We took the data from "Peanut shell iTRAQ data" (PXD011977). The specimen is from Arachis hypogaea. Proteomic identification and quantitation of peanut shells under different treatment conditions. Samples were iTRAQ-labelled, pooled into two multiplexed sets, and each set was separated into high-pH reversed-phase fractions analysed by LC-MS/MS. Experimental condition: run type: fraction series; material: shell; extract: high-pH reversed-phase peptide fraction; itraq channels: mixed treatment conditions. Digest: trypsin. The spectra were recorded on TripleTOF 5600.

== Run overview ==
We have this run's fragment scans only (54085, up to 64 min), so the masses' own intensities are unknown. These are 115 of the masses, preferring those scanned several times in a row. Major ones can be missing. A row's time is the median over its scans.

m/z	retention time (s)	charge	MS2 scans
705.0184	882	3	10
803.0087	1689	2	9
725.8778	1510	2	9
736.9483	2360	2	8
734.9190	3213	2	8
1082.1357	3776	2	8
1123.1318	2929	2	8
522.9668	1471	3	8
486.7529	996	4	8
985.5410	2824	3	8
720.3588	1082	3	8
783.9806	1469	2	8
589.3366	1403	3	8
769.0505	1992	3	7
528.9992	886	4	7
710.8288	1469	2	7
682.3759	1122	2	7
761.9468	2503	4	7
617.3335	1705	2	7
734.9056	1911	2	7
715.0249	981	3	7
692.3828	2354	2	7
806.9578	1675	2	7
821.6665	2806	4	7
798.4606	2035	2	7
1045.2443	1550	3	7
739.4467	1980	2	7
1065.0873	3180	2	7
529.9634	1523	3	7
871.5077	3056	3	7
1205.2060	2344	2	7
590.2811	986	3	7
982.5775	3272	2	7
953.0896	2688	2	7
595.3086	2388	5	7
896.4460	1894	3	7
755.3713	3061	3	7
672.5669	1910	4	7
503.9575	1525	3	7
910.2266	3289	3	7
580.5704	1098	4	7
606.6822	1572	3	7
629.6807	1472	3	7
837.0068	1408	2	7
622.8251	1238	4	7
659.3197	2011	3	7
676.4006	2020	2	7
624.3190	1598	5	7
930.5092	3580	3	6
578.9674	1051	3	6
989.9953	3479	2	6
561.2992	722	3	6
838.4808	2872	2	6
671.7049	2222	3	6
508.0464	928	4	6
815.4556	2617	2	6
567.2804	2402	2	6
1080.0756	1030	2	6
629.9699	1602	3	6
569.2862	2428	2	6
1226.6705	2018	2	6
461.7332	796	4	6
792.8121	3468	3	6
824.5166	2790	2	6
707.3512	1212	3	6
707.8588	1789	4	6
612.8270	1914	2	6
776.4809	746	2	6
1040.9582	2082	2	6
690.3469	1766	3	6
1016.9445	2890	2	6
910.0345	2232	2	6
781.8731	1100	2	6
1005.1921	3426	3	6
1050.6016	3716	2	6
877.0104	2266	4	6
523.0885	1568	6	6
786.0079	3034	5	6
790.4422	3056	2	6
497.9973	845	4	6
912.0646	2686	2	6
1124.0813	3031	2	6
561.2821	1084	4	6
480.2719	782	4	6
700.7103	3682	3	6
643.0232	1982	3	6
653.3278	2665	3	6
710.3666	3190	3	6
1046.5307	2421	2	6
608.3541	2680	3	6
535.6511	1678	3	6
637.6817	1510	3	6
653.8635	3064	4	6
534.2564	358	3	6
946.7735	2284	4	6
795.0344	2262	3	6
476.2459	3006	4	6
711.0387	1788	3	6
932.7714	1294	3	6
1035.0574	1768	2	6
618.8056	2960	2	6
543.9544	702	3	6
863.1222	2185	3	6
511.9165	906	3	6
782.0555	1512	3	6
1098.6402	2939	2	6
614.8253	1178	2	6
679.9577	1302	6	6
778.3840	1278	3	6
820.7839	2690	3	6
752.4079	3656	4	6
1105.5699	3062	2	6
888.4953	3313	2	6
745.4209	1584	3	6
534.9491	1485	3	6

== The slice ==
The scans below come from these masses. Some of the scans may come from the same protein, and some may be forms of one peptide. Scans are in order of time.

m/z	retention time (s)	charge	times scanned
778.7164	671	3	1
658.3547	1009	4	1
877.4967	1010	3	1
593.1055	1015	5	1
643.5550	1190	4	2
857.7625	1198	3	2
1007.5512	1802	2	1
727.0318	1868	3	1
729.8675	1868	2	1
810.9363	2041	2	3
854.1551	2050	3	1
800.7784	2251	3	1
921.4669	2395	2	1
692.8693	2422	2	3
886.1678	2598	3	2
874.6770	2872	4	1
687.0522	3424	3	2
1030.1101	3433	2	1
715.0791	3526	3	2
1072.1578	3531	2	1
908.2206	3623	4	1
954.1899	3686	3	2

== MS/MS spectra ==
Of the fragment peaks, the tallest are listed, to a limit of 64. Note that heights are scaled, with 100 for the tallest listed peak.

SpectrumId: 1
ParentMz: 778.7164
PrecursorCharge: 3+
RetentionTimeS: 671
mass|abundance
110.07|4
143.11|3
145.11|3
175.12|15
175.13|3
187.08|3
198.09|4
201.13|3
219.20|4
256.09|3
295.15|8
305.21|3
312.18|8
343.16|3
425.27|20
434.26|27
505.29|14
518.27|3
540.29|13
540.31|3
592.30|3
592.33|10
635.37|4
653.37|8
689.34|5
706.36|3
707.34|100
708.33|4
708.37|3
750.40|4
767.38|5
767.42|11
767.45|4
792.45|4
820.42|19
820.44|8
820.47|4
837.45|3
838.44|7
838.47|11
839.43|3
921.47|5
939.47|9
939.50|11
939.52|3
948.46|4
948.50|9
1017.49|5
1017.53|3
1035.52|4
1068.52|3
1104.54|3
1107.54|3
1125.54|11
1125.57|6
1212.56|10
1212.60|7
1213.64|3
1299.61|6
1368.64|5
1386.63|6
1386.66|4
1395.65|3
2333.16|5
Peaks accounted for:
ion	m/z
y1	175.12
y2-NH3	295.15
intact tag	305.21
y2	312.18
internal-NID	343.16
y3	425.27
b1	434.26
b2	505.29
y4	540.29
b3	592.33
y5-H2O	635.37
y5	653.37
b4-H2O	689.34
b4	707.34
y6-NH3	750.40
y6	767.42
b5	820.44
y7	838.44
y8-H2O	921.47
y8	939.50
b6	948.50
b7-H2O	1017.53
b7	1035.52
y9	1068.52
b8-H2O	1104.54
y10-H2O	1107.54
y10	1125.57
y11	1212.60
y12	1299.61
y13-H2O	1368.64
y13	1386.66
b11	1395.65
Call: [iTRAQ8plex]-EASDLQSSSGETANIDIHR (prob. 99%)
From: SEC7 domain-containing protein (Ahy_B04g068880, A0A444ZAW5)

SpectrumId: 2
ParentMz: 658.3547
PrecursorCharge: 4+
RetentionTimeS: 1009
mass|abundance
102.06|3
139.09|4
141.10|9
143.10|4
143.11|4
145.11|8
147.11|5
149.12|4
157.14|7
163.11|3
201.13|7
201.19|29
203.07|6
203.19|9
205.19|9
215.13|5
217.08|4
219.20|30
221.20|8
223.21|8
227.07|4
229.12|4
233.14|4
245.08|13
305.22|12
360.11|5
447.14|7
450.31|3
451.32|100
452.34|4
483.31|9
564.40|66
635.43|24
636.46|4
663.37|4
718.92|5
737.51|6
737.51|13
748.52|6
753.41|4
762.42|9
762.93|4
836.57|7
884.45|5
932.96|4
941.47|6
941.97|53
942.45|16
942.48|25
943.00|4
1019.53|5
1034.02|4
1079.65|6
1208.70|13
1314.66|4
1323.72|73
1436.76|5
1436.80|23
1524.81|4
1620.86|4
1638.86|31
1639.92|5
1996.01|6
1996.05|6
Peaks accounted for:
ion	m/z
y1	451.32
b3++	483.31
y2	564.40
y3	635.43
b7++	718.92
b1	737.51
y4	748.52
b8-H2O++	753.41
b8++	762.42
b2	836.57
b10++	884.45
b11-H2O++	932.96
b11++	941.97
b13++	1034.02
b4	1079.65
b5	1208.70
b6	1323.72
b7	1436.80
b9-H2O	1620.86
b9	1638.86
b12	1996.01
Call: [iTRAQ8plex]-K[iTRAQ8plex]VENEDLSDEDLALK[iTRAQ8plex] (prob. 99%)
From: 26S proteasome non-ATPase regulatory subunit 2 homolog (Ahy_A03g015199, A0A445E060)

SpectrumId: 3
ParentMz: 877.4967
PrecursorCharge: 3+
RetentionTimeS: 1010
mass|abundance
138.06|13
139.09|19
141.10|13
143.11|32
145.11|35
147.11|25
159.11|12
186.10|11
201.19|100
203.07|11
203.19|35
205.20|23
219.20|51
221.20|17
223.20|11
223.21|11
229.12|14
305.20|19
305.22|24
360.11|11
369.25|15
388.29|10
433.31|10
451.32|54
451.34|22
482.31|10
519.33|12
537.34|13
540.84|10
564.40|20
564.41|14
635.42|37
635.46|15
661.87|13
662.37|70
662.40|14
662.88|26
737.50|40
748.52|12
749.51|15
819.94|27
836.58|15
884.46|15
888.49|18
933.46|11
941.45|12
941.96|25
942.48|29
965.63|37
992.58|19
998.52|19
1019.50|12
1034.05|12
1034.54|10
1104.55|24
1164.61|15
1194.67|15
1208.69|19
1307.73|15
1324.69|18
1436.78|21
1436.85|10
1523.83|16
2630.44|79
The same neutral mass as scan 2, at another charge and at about the same time. The peaks in common include scan 2's b2, b5, b7, b10++, b11++, y1, y2 and y4.
Peaks accounted for:
ion	m/z
b1++	369.25
y1	451.32
y2	564.40
b6++	662.37
b1	737.50
y4	748.52
b9++	819.94
b2	836.58
b10++	884.46
b11-NH3++	933.46
b11++	941.96
b3	965.63
y6	992.58
b12++	998.52
b13++	1034.05
y8	1194.67
b5	1208.69
y9	1307.73
b7	1436.78
b8	1523.83
precursor	2630.44
Call: [iTRAQ8plex]-K[iTRAQ8plex]VENEDLSDEDLALK[iTRAQ8plex] (prob. 99%)
From: 26S proteasome non-ATPase regulatory subunit 2 homolog (Ahy_A03g015199, A0A445E060)

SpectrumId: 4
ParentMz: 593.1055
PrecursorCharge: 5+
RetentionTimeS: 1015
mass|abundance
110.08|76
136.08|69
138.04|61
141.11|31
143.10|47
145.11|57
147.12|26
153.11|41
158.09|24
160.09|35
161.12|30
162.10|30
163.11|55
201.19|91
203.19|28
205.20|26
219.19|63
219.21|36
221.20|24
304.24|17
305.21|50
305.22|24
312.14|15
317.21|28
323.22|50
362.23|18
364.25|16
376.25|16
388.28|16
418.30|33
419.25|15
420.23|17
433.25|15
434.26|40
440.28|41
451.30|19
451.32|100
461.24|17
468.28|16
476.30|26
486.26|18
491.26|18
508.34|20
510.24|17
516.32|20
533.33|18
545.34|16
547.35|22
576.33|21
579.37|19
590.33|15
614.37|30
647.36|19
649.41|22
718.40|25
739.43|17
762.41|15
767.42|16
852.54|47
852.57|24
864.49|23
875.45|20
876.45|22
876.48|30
Peaks accounted for: -
Call: no reliable match

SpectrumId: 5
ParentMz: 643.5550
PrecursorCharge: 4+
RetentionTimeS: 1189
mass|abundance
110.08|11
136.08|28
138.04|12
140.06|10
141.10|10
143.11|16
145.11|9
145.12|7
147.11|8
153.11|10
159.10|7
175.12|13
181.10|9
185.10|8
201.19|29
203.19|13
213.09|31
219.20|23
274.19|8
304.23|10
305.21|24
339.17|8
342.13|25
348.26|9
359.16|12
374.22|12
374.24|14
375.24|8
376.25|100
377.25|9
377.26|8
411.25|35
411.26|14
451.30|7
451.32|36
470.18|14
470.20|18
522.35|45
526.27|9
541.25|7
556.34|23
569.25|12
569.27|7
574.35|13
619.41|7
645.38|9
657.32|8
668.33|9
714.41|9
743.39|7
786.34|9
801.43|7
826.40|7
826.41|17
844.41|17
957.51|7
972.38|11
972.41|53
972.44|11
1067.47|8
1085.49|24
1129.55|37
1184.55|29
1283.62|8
Peaks accounted for:
ion	m/z
y2	274.19
a1	348.26
b1	376.25
y3	411.25
y4	526.27
b3-H2O	556.34
internal-PDEQV	569.25
b3	574.35
b4	645.38
y5	657.32
b5-H2O	714.41
y6	786.34
b6-H2O	801.43
y8	972.41
y9-H2O	1067.47
y9	1085.49
y10	1184.55
y11	1283.62
Call: [iTRAQ8plex]-APTASSPDEQVVIGEEMDHVR (prob. 99%)
From: 3-hydroxyisobutyryl-CoA hydrolase (Ahy_B10g101448, A0A444WZM6)

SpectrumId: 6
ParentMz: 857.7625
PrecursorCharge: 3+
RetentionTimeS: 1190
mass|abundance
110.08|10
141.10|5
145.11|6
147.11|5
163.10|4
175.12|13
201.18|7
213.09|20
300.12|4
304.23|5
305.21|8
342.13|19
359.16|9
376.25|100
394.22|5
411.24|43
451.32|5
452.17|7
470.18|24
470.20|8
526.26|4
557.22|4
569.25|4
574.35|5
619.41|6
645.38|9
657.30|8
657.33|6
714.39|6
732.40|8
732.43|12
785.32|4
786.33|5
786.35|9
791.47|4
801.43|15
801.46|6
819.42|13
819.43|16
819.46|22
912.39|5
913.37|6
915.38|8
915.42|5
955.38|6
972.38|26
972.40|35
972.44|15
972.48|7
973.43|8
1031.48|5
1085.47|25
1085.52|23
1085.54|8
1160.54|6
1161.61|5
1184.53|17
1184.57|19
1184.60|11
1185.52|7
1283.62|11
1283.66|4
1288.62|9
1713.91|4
Same neutral mass as scan 5, at another charge and at about the same time. Recurring here: scan 5's b3, b4, y3, y5, y6, y8, y9 and y10.
Peaks accounted for:
ion	m/z
y1	175.12
internal-SPD	300.12
intact tag	305.21
b1	376.25
y3-NH3	394.22
y3	411.24
internal-PDEQV	569.25
b3	574.35
b4	645.38
y5	657.30
b5	732.43
y6	786.35
b6-H2O	801.43
b6	819.46
y8-NH3	955.38
y8	972.40
y9	1085.52
y10	1184.57
y11	1283.66
b10	1288.62
Call: [iTRAQ8plex]-APTASSPDEQVVIGEEMDHVR (prob. 99%)
From: 3-hydroxyisobutyryl-CoA hydrolase (Ahy_B10g101448, A0A444WZM6)

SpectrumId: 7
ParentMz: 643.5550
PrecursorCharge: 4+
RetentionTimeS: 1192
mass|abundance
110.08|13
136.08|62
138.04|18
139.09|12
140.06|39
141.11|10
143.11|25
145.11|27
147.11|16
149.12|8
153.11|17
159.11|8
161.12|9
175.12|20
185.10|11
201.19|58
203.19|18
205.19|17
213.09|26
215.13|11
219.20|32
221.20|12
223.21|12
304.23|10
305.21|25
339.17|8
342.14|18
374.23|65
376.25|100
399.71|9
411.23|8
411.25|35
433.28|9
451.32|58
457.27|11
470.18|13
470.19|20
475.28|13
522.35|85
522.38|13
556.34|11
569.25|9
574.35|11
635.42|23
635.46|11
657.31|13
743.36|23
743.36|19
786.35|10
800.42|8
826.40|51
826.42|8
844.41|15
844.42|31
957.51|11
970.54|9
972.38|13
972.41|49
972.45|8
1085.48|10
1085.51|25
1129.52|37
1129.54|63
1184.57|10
Same precursor as scan 5 and at about the same time. The peaks in common include that scan's b1, b3, y3, y5, y6, y8, y9 and y10.
Peaks accounted for:
ion	m/z
intact tag	305.21
b1	376.25
y3	411.25
b3-H2O	556.34
b3	574.35
y5	657.31
y6	786.35
y8	972.41
y9	1085.51
y10	1184.57
Call: [iTRAQ8plex]-APTASSPDEQVVIGEEMDHVR (prob. 90%)
From: 3-hydroxyisobutyryl-CoA hydrolase (Ahy_B10g101448, A0A444WZM6)

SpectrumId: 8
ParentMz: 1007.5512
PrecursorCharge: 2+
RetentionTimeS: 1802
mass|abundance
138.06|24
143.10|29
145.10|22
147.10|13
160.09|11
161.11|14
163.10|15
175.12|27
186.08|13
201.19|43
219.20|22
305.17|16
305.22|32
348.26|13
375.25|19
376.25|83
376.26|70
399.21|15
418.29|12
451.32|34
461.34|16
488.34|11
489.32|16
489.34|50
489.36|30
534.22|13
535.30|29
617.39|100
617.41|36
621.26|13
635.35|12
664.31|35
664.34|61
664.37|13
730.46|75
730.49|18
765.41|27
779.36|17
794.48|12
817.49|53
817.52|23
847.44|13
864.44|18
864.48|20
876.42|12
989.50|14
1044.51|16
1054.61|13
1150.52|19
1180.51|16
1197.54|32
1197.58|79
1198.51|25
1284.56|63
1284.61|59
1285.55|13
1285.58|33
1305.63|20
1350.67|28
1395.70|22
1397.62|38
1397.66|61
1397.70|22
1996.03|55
Peaks accounted for:
ion	m/z
y2-NH3	305.17
a1	348.26
b1	376.25
a2	461.34
b2	489.34
internal-PGTYD	534.22
y4	535.30
b3	617.39
y5	664.34
b4	730.49
y6	779.36
b5	817.52
b8-H2O	1054.61
y10-NH3	1180.51
y10	1197.54
y11	1284.56
y12	1397.66
Call: [iTRAQ8plex]-ALQISPGTYDENVFR (prob. 99%)
From: mannan endo-1,4-beta-mannosidase (Ahy_A06g027237, A0A445CN38)

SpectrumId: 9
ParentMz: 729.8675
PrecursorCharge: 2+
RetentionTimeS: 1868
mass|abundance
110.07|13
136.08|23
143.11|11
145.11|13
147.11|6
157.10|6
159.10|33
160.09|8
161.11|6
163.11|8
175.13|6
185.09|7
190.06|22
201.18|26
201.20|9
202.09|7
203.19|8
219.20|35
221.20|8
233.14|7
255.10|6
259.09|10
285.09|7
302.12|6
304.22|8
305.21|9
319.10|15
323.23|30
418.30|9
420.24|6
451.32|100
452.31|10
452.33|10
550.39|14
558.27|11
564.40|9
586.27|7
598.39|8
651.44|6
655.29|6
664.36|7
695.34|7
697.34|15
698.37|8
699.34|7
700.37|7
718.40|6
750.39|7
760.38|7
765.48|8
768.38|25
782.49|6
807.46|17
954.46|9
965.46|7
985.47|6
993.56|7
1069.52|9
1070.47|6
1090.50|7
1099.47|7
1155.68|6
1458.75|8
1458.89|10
Peaks accounted for:
ion	m/z
b2-CH4SO	255.10
intact tag	305.21
b2	319.10
y1	451.32
y2	550.39
y6	993.56
Call: [Acetyl]-M[Oxidation]EFWGAEVK[iTRAQ8plex] (prob. 99%)
From: C2H2-type domain-containing protein (Ahy_A08g039428, A0A445BWA0)

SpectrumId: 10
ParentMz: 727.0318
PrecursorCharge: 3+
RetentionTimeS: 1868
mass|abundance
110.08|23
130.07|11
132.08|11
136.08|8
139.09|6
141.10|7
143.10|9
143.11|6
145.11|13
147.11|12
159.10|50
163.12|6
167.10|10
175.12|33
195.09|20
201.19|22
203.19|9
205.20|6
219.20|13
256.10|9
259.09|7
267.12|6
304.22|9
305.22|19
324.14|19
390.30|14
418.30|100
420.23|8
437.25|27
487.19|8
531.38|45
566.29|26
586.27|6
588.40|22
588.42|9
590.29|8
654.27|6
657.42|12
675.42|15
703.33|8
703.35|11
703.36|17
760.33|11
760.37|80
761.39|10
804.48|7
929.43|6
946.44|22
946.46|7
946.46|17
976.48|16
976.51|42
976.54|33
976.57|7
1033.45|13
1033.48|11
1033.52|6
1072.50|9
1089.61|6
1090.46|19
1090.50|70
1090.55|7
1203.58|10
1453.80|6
Peaks accounted for:
ion	m/z
y1	175.12
a1	390.30
b1	418.30
y3-NH3	420.23
y3	437.25
internal-GHEY	487.19
b2	531.38
y4	566.29
b3	588.40
b4-H2O	657.42
b4	675.42
y5	703.35
y6	760.37
b5	804.48
y7-NH3	929.43
y7	946.46
b7	976.54
y8	1033.48
y9-H2O	1072.50
b8	1089.61
y9	1090.50
y10	1203.58
Call: [iTRAQ8plex]-LLGSEGDIGSWGHEYVR (prob. 99%)
From: 26S proteasome non-ATPase regulatory subunit 2 homolog (Ahy_A03g015199, A0A445E060)

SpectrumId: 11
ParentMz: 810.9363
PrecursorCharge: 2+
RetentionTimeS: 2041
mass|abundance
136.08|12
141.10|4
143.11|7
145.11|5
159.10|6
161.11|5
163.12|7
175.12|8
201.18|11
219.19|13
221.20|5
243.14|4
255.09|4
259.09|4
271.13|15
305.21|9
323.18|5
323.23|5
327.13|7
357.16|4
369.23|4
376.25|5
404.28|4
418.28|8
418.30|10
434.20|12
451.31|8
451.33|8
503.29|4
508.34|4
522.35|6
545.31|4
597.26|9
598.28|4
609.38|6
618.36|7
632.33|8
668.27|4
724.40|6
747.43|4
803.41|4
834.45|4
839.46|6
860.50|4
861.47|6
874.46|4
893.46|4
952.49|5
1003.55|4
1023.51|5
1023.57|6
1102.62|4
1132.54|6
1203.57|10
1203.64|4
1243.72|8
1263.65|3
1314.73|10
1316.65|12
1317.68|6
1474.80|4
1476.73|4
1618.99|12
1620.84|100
Peaks accounted for:
ion	m/z
b1	418.30
y4	503.29
y5	632.33
b4	747.43
b5	860.50
y7	874.46
y9	1132.54
y10	1203.57
b9-NH3	1316.65
Call: [iTRAQ8plex]-LAEEIEENTLR (prob. 90%)
From: XS domain-containing protein (Ahy_A03g011363, A0A445DQL1)

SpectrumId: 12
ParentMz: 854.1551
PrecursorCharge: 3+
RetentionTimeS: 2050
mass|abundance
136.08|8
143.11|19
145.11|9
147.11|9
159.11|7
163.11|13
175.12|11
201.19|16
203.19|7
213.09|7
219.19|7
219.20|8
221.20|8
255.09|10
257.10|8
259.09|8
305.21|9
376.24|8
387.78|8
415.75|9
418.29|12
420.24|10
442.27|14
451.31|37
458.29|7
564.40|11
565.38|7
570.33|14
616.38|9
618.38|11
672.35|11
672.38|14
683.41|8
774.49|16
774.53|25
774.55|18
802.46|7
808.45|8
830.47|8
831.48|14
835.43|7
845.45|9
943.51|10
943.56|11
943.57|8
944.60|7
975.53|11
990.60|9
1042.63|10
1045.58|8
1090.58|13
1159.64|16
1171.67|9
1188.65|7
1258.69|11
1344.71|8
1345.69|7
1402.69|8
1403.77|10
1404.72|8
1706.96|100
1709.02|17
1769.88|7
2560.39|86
Peaks accounted for:
ion	m/z
y4++	387.78
b4++	415.75
b1	442.27
y1	451.31
y2	564.40
b2	570.33
b9++	672.38
b3	683.41
y4	774.53
b4	830.47
b5	943.56
y6	990.60
b6	1042.63
b7	1171.67
b13-NH3	1769.88
Call: [iTRAQ8plex]-HQIFIVEGDLNDTPLLK[iTRAQ8plex] (prob. 99%)
From: UDP-glucuronate 4-epimerase (Ahy_B04g069175, A0A444ZC36)

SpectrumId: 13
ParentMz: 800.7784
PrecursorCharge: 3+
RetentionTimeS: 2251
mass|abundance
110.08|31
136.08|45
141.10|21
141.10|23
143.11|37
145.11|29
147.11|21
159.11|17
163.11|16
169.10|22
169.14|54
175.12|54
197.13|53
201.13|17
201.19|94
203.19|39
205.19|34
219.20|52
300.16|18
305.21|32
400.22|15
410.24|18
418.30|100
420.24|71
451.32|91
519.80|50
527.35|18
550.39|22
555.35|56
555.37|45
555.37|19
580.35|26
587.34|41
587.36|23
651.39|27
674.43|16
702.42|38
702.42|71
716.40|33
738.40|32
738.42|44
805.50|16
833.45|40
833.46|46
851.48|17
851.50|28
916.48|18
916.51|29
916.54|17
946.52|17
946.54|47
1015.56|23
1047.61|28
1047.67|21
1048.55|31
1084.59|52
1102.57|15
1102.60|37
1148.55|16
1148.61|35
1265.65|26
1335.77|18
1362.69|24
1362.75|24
Peaks accounted for:
ion	m/z
y3-NH3	400.22
b1	420.24
b4++	519.80
y5	587.36
y6	716.40
y8	916.51
y10	1148.61
b7-H2O	1335.77
y12	1362.75
Call: [iTRAQ8plex]-DK[iTRAQ8plex]ADLTTMSIEGLLER (prob. 90%)
From: threonine--tRNA ligase (Ahy_A05g025339, A0A445D857)

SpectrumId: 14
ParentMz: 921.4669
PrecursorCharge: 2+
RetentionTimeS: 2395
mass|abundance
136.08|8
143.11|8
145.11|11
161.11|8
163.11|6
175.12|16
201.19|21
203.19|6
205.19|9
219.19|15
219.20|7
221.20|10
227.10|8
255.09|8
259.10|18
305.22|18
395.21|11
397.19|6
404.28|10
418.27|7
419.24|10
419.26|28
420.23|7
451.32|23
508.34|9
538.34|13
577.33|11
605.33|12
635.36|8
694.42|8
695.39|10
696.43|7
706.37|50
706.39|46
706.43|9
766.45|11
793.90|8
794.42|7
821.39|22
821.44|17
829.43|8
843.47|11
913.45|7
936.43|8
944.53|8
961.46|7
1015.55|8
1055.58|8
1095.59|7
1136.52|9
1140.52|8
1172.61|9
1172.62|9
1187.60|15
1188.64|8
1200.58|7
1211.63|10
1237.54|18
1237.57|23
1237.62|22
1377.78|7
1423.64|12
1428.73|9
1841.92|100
Peaks accounted for:
ion	m/z
b1	419.26
a2	577.33
b2	605.33
y5	635.36
y6	706.39
y8	936.43
b7	1136.52
y10	1140.52
y11	1237.57
y12	1423.64
Call: [iTRAQ8plex]-NWPGFDN[Deamidated]ALAFER (prob. 99%)
From: XS domain-containing protein (Ahy_A03g011363, A0A445DQL1)

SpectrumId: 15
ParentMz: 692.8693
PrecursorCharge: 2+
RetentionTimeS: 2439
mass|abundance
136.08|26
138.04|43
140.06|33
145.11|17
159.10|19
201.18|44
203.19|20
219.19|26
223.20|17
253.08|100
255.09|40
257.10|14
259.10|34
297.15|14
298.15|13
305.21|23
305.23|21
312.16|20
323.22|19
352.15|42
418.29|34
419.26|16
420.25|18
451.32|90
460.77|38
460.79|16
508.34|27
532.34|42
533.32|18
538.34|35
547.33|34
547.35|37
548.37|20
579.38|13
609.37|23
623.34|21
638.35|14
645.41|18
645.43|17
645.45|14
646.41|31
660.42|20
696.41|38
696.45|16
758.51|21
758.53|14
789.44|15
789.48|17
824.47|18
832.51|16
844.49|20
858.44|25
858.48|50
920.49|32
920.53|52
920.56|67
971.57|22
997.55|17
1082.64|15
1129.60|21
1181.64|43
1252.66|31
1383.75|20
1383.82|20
Peaks accounted for: -
Call: no peptide assigned

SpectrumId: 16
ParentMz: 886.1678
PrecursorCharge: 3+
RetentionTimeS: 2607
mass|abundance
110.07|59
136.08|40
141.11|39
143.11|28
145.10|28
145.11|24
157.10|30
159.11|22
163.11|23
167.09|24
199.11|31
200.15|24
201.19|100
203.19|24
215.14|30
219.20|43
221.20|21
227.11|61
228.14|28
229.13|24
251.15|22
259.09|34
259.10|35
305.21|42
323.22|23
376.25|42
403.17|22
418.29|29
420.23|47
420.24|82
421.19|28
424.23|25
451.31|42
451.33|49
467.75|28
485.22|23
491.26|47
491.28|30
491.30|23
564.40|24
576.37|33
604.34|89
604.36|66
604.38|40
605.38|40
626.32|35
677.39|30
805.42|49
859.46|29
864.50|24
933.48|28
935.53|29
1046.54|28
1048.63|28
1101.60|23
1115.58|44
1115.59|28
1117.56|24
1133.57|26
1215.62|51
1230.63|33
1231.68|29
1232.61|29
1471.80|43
Peaks accounted for:
ion	m/z
intact tag	305.21
b1	420.24
b2	491.28
y2	564.40
a3	576.37
b3	604.36
y6	864.50
y7	935.53
y8	1048.63
b8	1101.60
b11	1471.80
Call: [iTRAQ8plex]-DALPASLEELQHLAGGADIK[iTRAQ8plex] (prob. 90%)
From: SEC7 domain-containing protein (Ahy_B04g068880, A0A444ZAW5)

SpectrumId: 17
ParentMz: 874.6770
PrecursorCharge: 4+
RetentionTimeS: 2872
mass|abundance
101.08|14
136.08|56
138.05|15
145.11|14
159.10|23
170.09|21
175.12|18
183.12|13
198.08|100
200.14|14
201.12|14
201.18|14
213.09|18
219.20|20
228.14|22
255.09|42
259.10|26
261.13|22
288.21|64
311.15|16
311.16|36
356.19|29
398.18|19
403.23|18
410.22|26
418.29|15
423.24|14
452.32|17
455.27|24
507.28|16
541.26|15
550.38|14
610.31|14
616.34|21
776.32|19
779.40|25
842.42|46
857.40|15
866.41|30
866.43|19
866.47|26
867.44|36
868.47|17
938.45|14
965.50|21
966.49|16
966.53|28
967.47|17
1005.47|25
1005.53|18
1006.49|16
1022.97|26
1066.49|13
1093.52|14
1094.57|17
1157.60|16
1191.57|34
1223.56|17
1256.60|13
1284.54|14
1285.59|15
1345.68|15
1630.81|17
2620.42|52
Peaks accounted for:
ion	m/z
y8	1191.57
b13	1630.81
Call: [iTRAQ8plex]-LAESSVLDTHSGEIDGEPYWYYEYLVR (prob. 60%) or [iTRAQ8plex]-FGGGTQNREVGNEIEEIGRGANSGSNASDIR (prob. 10%)
Different peptides fit this precursor.
From: PsbP C-terminal domain-containing protein (Ahy_A08g040791, A0A445C0E1), if the peptide is right

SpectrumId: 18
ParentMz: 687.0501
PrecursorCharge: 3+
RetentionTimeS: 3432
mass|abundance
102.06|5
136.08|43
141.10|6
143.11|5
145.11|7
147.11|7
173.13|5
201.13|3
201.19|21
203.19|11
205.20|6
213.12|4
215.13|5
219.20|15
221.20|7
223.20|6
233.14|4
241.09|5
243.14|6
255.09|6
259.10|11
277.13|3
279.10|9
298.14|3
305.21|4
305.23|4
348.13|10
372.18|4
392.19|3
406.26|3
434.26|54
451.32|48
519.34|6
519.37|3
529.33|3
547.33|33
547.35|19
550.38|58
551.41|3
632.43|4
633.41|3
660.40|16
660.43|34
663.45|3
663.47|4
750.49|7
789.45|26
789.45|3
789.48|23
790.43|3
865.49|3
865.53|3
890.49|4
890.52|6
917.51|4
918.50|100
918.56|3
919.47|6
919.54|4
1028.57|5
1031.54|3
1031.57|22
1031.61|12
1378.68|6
Peaks accounted for:
ion	m/z
intact tag	305.21
internal-LEE	372.18
a1	406.26
b1	434.26
y1	451.32
a2	519.34
b2-H2O	529.33
b2	547.33
y2	550.38
a3	632.43
b3	660.43
y3	663.47
y4	750.49
b4	789.48
y5	865.53
a5	890.52
b5	918.50
y6	1028.57
b6	1031.61
b9-H2O	1378.68
Call: [iTRAQ8plex]-ELLEEIYDSIVK[iTRAQ8plex] (prob. 99%)
From: SEC7 domain-containing protein (Ahy_B04g068880, A0A444ZAW5)

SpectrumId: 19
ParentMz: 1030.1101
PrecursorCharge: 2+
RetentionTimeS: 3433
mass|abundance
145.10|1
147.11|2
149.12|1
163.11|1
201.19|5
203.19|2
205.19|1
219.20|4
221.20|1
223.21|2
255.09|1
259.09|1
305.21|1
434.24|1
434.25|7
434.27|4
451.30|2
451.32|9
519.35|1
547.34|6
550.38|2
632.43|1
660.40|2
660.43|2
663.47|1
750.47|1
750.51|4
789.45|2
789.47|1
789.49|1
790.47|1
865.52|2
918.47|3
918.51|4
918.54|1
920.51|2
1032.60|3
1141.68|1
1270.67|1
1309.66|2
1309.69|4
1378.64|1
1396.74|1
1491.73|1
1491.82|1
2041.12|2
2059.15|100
The same neutral mass as scan 18, at another charge and at about the same time. The peaks in common include that scan's b3, b4, b5, y1, y2, y3, y4 and y5.
Peaks accounted for:
ion	m/z
b1	434.25
y1	451.32
a2	519.35
b2	547.34
y2	550.38
a3	632.43
b3	660.43
y3	663.47
y4	750.51
b4	789.47
b4 isotope	790.47
y5	865.52
b5	918.51
y7	1141.68
b8	1309.69
b9	1396.74
b10-H2O	1491.82
Call: [iTRAQ8plex]-ELLEEIYDSIVK[iTRAQ8plex] (prob. 99%)
From: SEC7 domain-containing protein (Ahy_B04g068880, A0A444ZAW5)

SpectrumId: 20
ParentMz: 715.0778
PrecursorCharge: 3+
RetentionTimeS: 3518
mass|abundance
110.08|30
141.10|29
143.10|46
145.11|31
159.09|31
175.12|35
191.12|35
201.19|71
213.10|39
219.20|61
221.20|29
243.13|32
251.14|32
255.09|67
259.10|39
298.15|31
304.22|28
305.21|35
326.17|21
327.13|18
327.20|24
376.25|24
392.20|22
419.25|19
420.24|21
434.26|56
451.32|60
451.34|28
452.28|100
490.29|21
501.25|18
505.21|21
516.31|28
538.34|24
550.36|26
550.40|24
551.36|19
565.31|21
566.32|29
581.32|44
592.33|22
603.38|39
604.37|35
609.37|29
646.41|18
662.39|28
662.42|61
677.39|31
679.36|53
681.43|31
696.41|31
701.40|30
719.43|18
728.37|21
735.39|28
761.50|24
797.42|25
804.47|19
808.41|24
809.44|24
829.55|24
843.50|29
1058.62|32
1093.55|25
Peaks accounted for:
ion	m/z
y1	451.32
b1	452.28
y2	550.40
b3	662.42
y3	681.43
b4	761.50
b7-H2O	1058.62
Call: [iTRAQ8plex]-FPLVLDSVVSTMVK[iTRAQ8plex] (prob. 90%)
From: Tyrosinase copper-binding domain-containing protein (Ahy_B10g101019, A0A444WYK0)

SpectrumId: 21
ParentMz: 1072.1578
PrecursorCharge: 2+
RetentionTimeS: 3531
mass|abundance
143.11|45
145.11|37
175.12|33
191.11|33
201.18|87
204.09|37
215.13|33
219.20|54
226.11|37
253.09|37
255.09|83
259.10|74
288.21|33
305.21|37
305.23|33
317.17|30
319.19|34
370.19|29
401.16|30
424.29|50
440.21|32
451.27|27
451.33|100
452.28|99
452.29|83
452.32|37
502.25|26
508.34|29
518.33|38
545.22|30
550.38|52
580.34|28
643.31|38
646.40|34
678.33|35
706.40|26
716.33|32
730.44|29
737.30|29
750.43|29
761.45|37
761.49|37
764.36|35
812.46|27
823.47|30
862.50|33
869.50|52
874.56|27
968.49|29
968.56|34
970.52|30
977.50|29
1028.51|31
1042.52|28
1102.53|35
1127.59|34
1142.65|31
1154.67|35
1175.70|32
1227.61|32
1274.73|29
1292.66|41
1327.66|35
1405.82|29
Peaks accounted for:
ion	m/z
intact tag	305.21
a1	424.29
b1	452.28
y2	550.38
b4	761.49
y5	869.50
b5	874.56
y6	968.56
y8	1154.67
b8	1175.70
Call: [iTRAQ8plex]-FPLVLDSVVSTMVK[iTRAQ8plex] (prob. 99%)
From: Tyrosinase copper-binding domain-containing protein (Ahy_B10g101019, A0A444WYK0)

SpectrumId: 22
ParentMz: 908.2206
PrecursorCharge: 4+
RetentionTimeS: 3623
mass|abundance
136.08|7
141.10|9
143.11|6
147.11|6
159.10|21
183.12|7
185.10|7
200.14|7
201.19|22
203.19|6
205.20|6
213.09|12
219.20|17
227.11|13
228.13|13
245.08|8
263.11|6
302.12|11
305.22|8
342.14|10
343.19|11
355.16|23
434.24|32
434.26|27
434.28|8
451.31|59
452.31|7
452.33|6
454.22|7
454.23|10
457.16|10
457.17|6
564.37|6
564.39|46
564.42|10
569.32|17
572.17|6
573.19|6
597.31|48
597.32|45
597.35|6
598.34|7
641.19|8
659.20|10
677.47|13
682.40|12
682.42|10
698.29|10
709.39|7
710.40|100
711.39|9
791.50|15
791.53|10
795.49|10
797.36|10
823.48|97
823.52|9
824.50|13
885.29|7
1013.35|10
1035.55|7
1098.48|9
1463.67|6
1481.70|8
Peaks accounted for:
ion	m/z
internal-QV	228.13
b1	434.26
y1	451.31
internal-PDED	457.16
y2	564.39
a2	569.32
b2	597.32
y3	677.47
a3	682.42
internal-PEQVED	698.29
b3	710.40
y4	791.53
a4	795.49
b4	823.48
b6	1035.55
b10-H2O	1463.67
b10	1481.70
Call: [iTRAQ8plex]-EYLIPDEDDSPEQVEDVWDFLNLIK[iTRAQ8plex] (prob. 90%)
From: Glucose-6-phosphate 1-dehydrogenase (Ahy_B02g057888, A0A445AD74)

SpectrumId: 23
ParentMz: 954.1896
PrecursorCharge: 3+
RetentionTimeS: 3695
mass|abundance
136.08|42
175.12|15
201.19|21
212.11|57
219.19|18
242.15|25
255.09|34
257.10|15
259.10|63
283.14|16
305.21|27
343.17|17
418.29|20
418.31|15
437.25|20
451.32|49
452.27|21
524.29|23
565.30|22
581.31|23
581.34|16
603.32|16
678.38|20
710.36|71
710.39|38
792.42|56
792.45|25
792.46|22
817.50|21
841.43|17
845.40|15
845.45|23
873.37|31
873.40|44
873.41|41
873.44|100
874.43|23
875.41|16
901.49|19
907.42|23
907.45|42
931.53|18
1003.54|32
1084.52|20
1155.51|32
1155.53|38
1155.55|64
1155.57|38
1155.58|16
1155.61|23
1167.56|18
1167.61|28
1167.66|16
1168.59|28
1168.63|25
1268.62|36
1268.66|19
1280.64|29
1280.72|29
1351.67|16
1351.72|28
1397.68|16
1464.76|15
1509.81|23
Peaks accounted for:
ion	m/z
y1	175.12
internal-PNA	283.14
y3	437.25
b1	452.27
y4	565.30
b2	581.31
y5	678.38
b3	710.36
y6	792.45
b4	873.44
y7	907.45
b6	1084.52
b7	1155.57
y9	1167.61
b8	1268.66
y10	1280.72
y11	1351.72
b10	1509.81
Call: [iTRAQ8plex]-FEEYPNALQIALFLDNLQYVR (prob. 99%)
From: 26S proteasome non-ATPase regulatory subunit 2 homolog (Ahy_A03g015199, A0A445E060)

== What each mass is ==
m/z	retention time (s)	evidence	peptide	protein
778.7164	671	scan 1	[iTRAQ8plex]-EASDLQSSSGETANIDIHR	SEC7 domain-containing protein (A0A444ZAW5)
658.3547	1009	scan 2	[iTRAQ8plex]-K[iTRAQ8plex]VENEDLSDEDLALK[iTRAQ8plex]	26S proteasome non-ATPase regulatory subunit 2 homolog (A0A445E060)
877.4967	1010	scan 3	[iTRAQ8plex]-K[iTRAQ8plex]VENEDLSDEDLALK[iTRAQ8plex]	26S proteasome non-ATPase regulatory subunit 2 homolog (A0A445E060)
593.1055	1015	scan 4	unknown	-
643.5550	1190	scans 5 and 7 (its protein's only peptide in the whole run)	[iTRAQ8plex]-APTASSPDEQVVIGEEMDHVR	3-hydroxyisobutyryl-CoA hydrolase (A0A444WZM6) (rests on one peptide)
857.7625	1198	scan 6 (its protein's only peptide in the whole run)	[iTRAQ8plex]-APTASSPDEQVVIGEEMDHVR	3-hydroxyisobutyryl-CoA hydrolase (A0A444WZM6) (rests on one peptide)
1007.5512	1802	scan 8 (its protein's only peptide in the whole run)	[iTRAQ8plex]-ALQISPGTYDENVFR	mannan endo-1,4-beta-mannosidase (A0A445CN38) (rests on one peptide)
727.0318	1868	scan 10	[iTRAQ8plex]-LLGSEGDIGSWGHEYVR	26S proteasome non-ATPase regulatory subunit 2 homolog (A0A445E060)
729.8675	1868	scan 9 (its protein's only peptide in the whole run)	[Acetyl]-M[Oxidation]EFWGAEVK[iTRAQ8plex]	C2H2-type domain-containing protein (A0A445BWA0) (rests on one peptide)
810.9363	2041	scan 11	[iTRAQ8plex]-LAEEIEENTLR	XS domain-containing protein (A0A445DQL1)
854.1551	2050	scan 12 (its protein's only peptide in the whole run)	[iTRAQ8plex]-HQIFIVEGDLNDTPLLK[iTRAQ8plex]	UDP-glucuronate 4-epimerase (A0A444ZC36) (rests on one peptide)
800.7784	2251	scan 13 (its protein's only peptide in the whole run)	[iTRAQ8plex]-DK[iTRAQ8plex]ADLTTMSIEGLLER	threonine--tRNA ligase (A0A445D857) (rests on one peptide)
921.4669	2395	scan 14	[iTRAQ8plex]-NWPGFDN[Deamidated]ALAFER	XS domain-containing protein (A0A445DQL1)
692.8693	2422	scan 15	unknown	-
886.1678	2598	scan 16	[iTRAQ8plex]-DALPASLEELQHLAGGADIK[iTRAQ8plex]	SEC7 domain-containing protein (A0A444ZAW5)
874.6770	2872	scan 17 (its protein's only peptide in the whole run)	[iTRAQ8plex]-LAESSVLDTHSGEIDGEPYWYYEYLVR (uncertain)	PsbP C-terminal domain-containing protein (A0A445C0E1), if the peptide is right (rests on one peptide)
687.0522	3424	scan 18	[iTRAQ8plex]-ELLEEIYDSIVK[iTRAQ8plex]	SEC7 domain-containing protein (A0A444ZAW5)
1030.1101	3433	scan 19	[iTRAQ8plex]-ELLEEIYDSIVK[iTRAQ8plex]	SEC7 domain-containing protein (A0A444ZAW5)
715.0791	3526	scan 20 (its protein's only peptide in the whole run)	[iTRAQ8plex]-FPLVLDSVVSTMVK[iTRAQ8plex]	Tyrosinase copper-binding domain-containing protein (A0A444WYK0) (rests on one peptide)
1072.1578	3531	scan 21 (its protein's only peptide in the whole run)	[iTRAQ8plex]-FPLVLDSVVSTMVK[iTRAQ8plex]	Tyrosinase copper-binding domain-containing protein (A0A444WYK0) (rests on one peptide)
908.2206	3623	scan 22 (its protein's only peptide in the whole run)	[iTRAQ8plex]-EYLIPDEDDSPEQVEDVWDFLNLIK[iTRAQ8plex]	Glucose-6-phosphate 1-dehydrogenase (A0A445AD74) (rests on one peptide)
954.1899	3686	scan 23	[iTRAQ8plex]-FEEYPNALQIALFLDNLQYVR	26S proteasome non-ATPase regulatory subunit 2 homolog (A0A445E060)

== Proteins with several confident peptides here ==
- Scans 1, 16, 18 and 19: 3 peptides of SEC7 domain-containing protein (Ahy_B04g068880, A0A444ZAW5). These scans cover residues 284-303, 744-755 and 1676-1694 of its 1757 residues.
- Scans 2, 3, 10 and 23: 3 peptides of 26S proteasome non-ATPase regulatory subunit 2 homolog (Ahy_A03g015199, A0A445E060). These scans cover residues 30-44, 137-153 and 251-271 of its 889 residues.
- Scans 11 and 14: 2 peptides of XS domain-containing protein (Ahy_A03g011363, A0A445DQL1). These scans cover residues 179-191 and 356-366 of its 906 residues.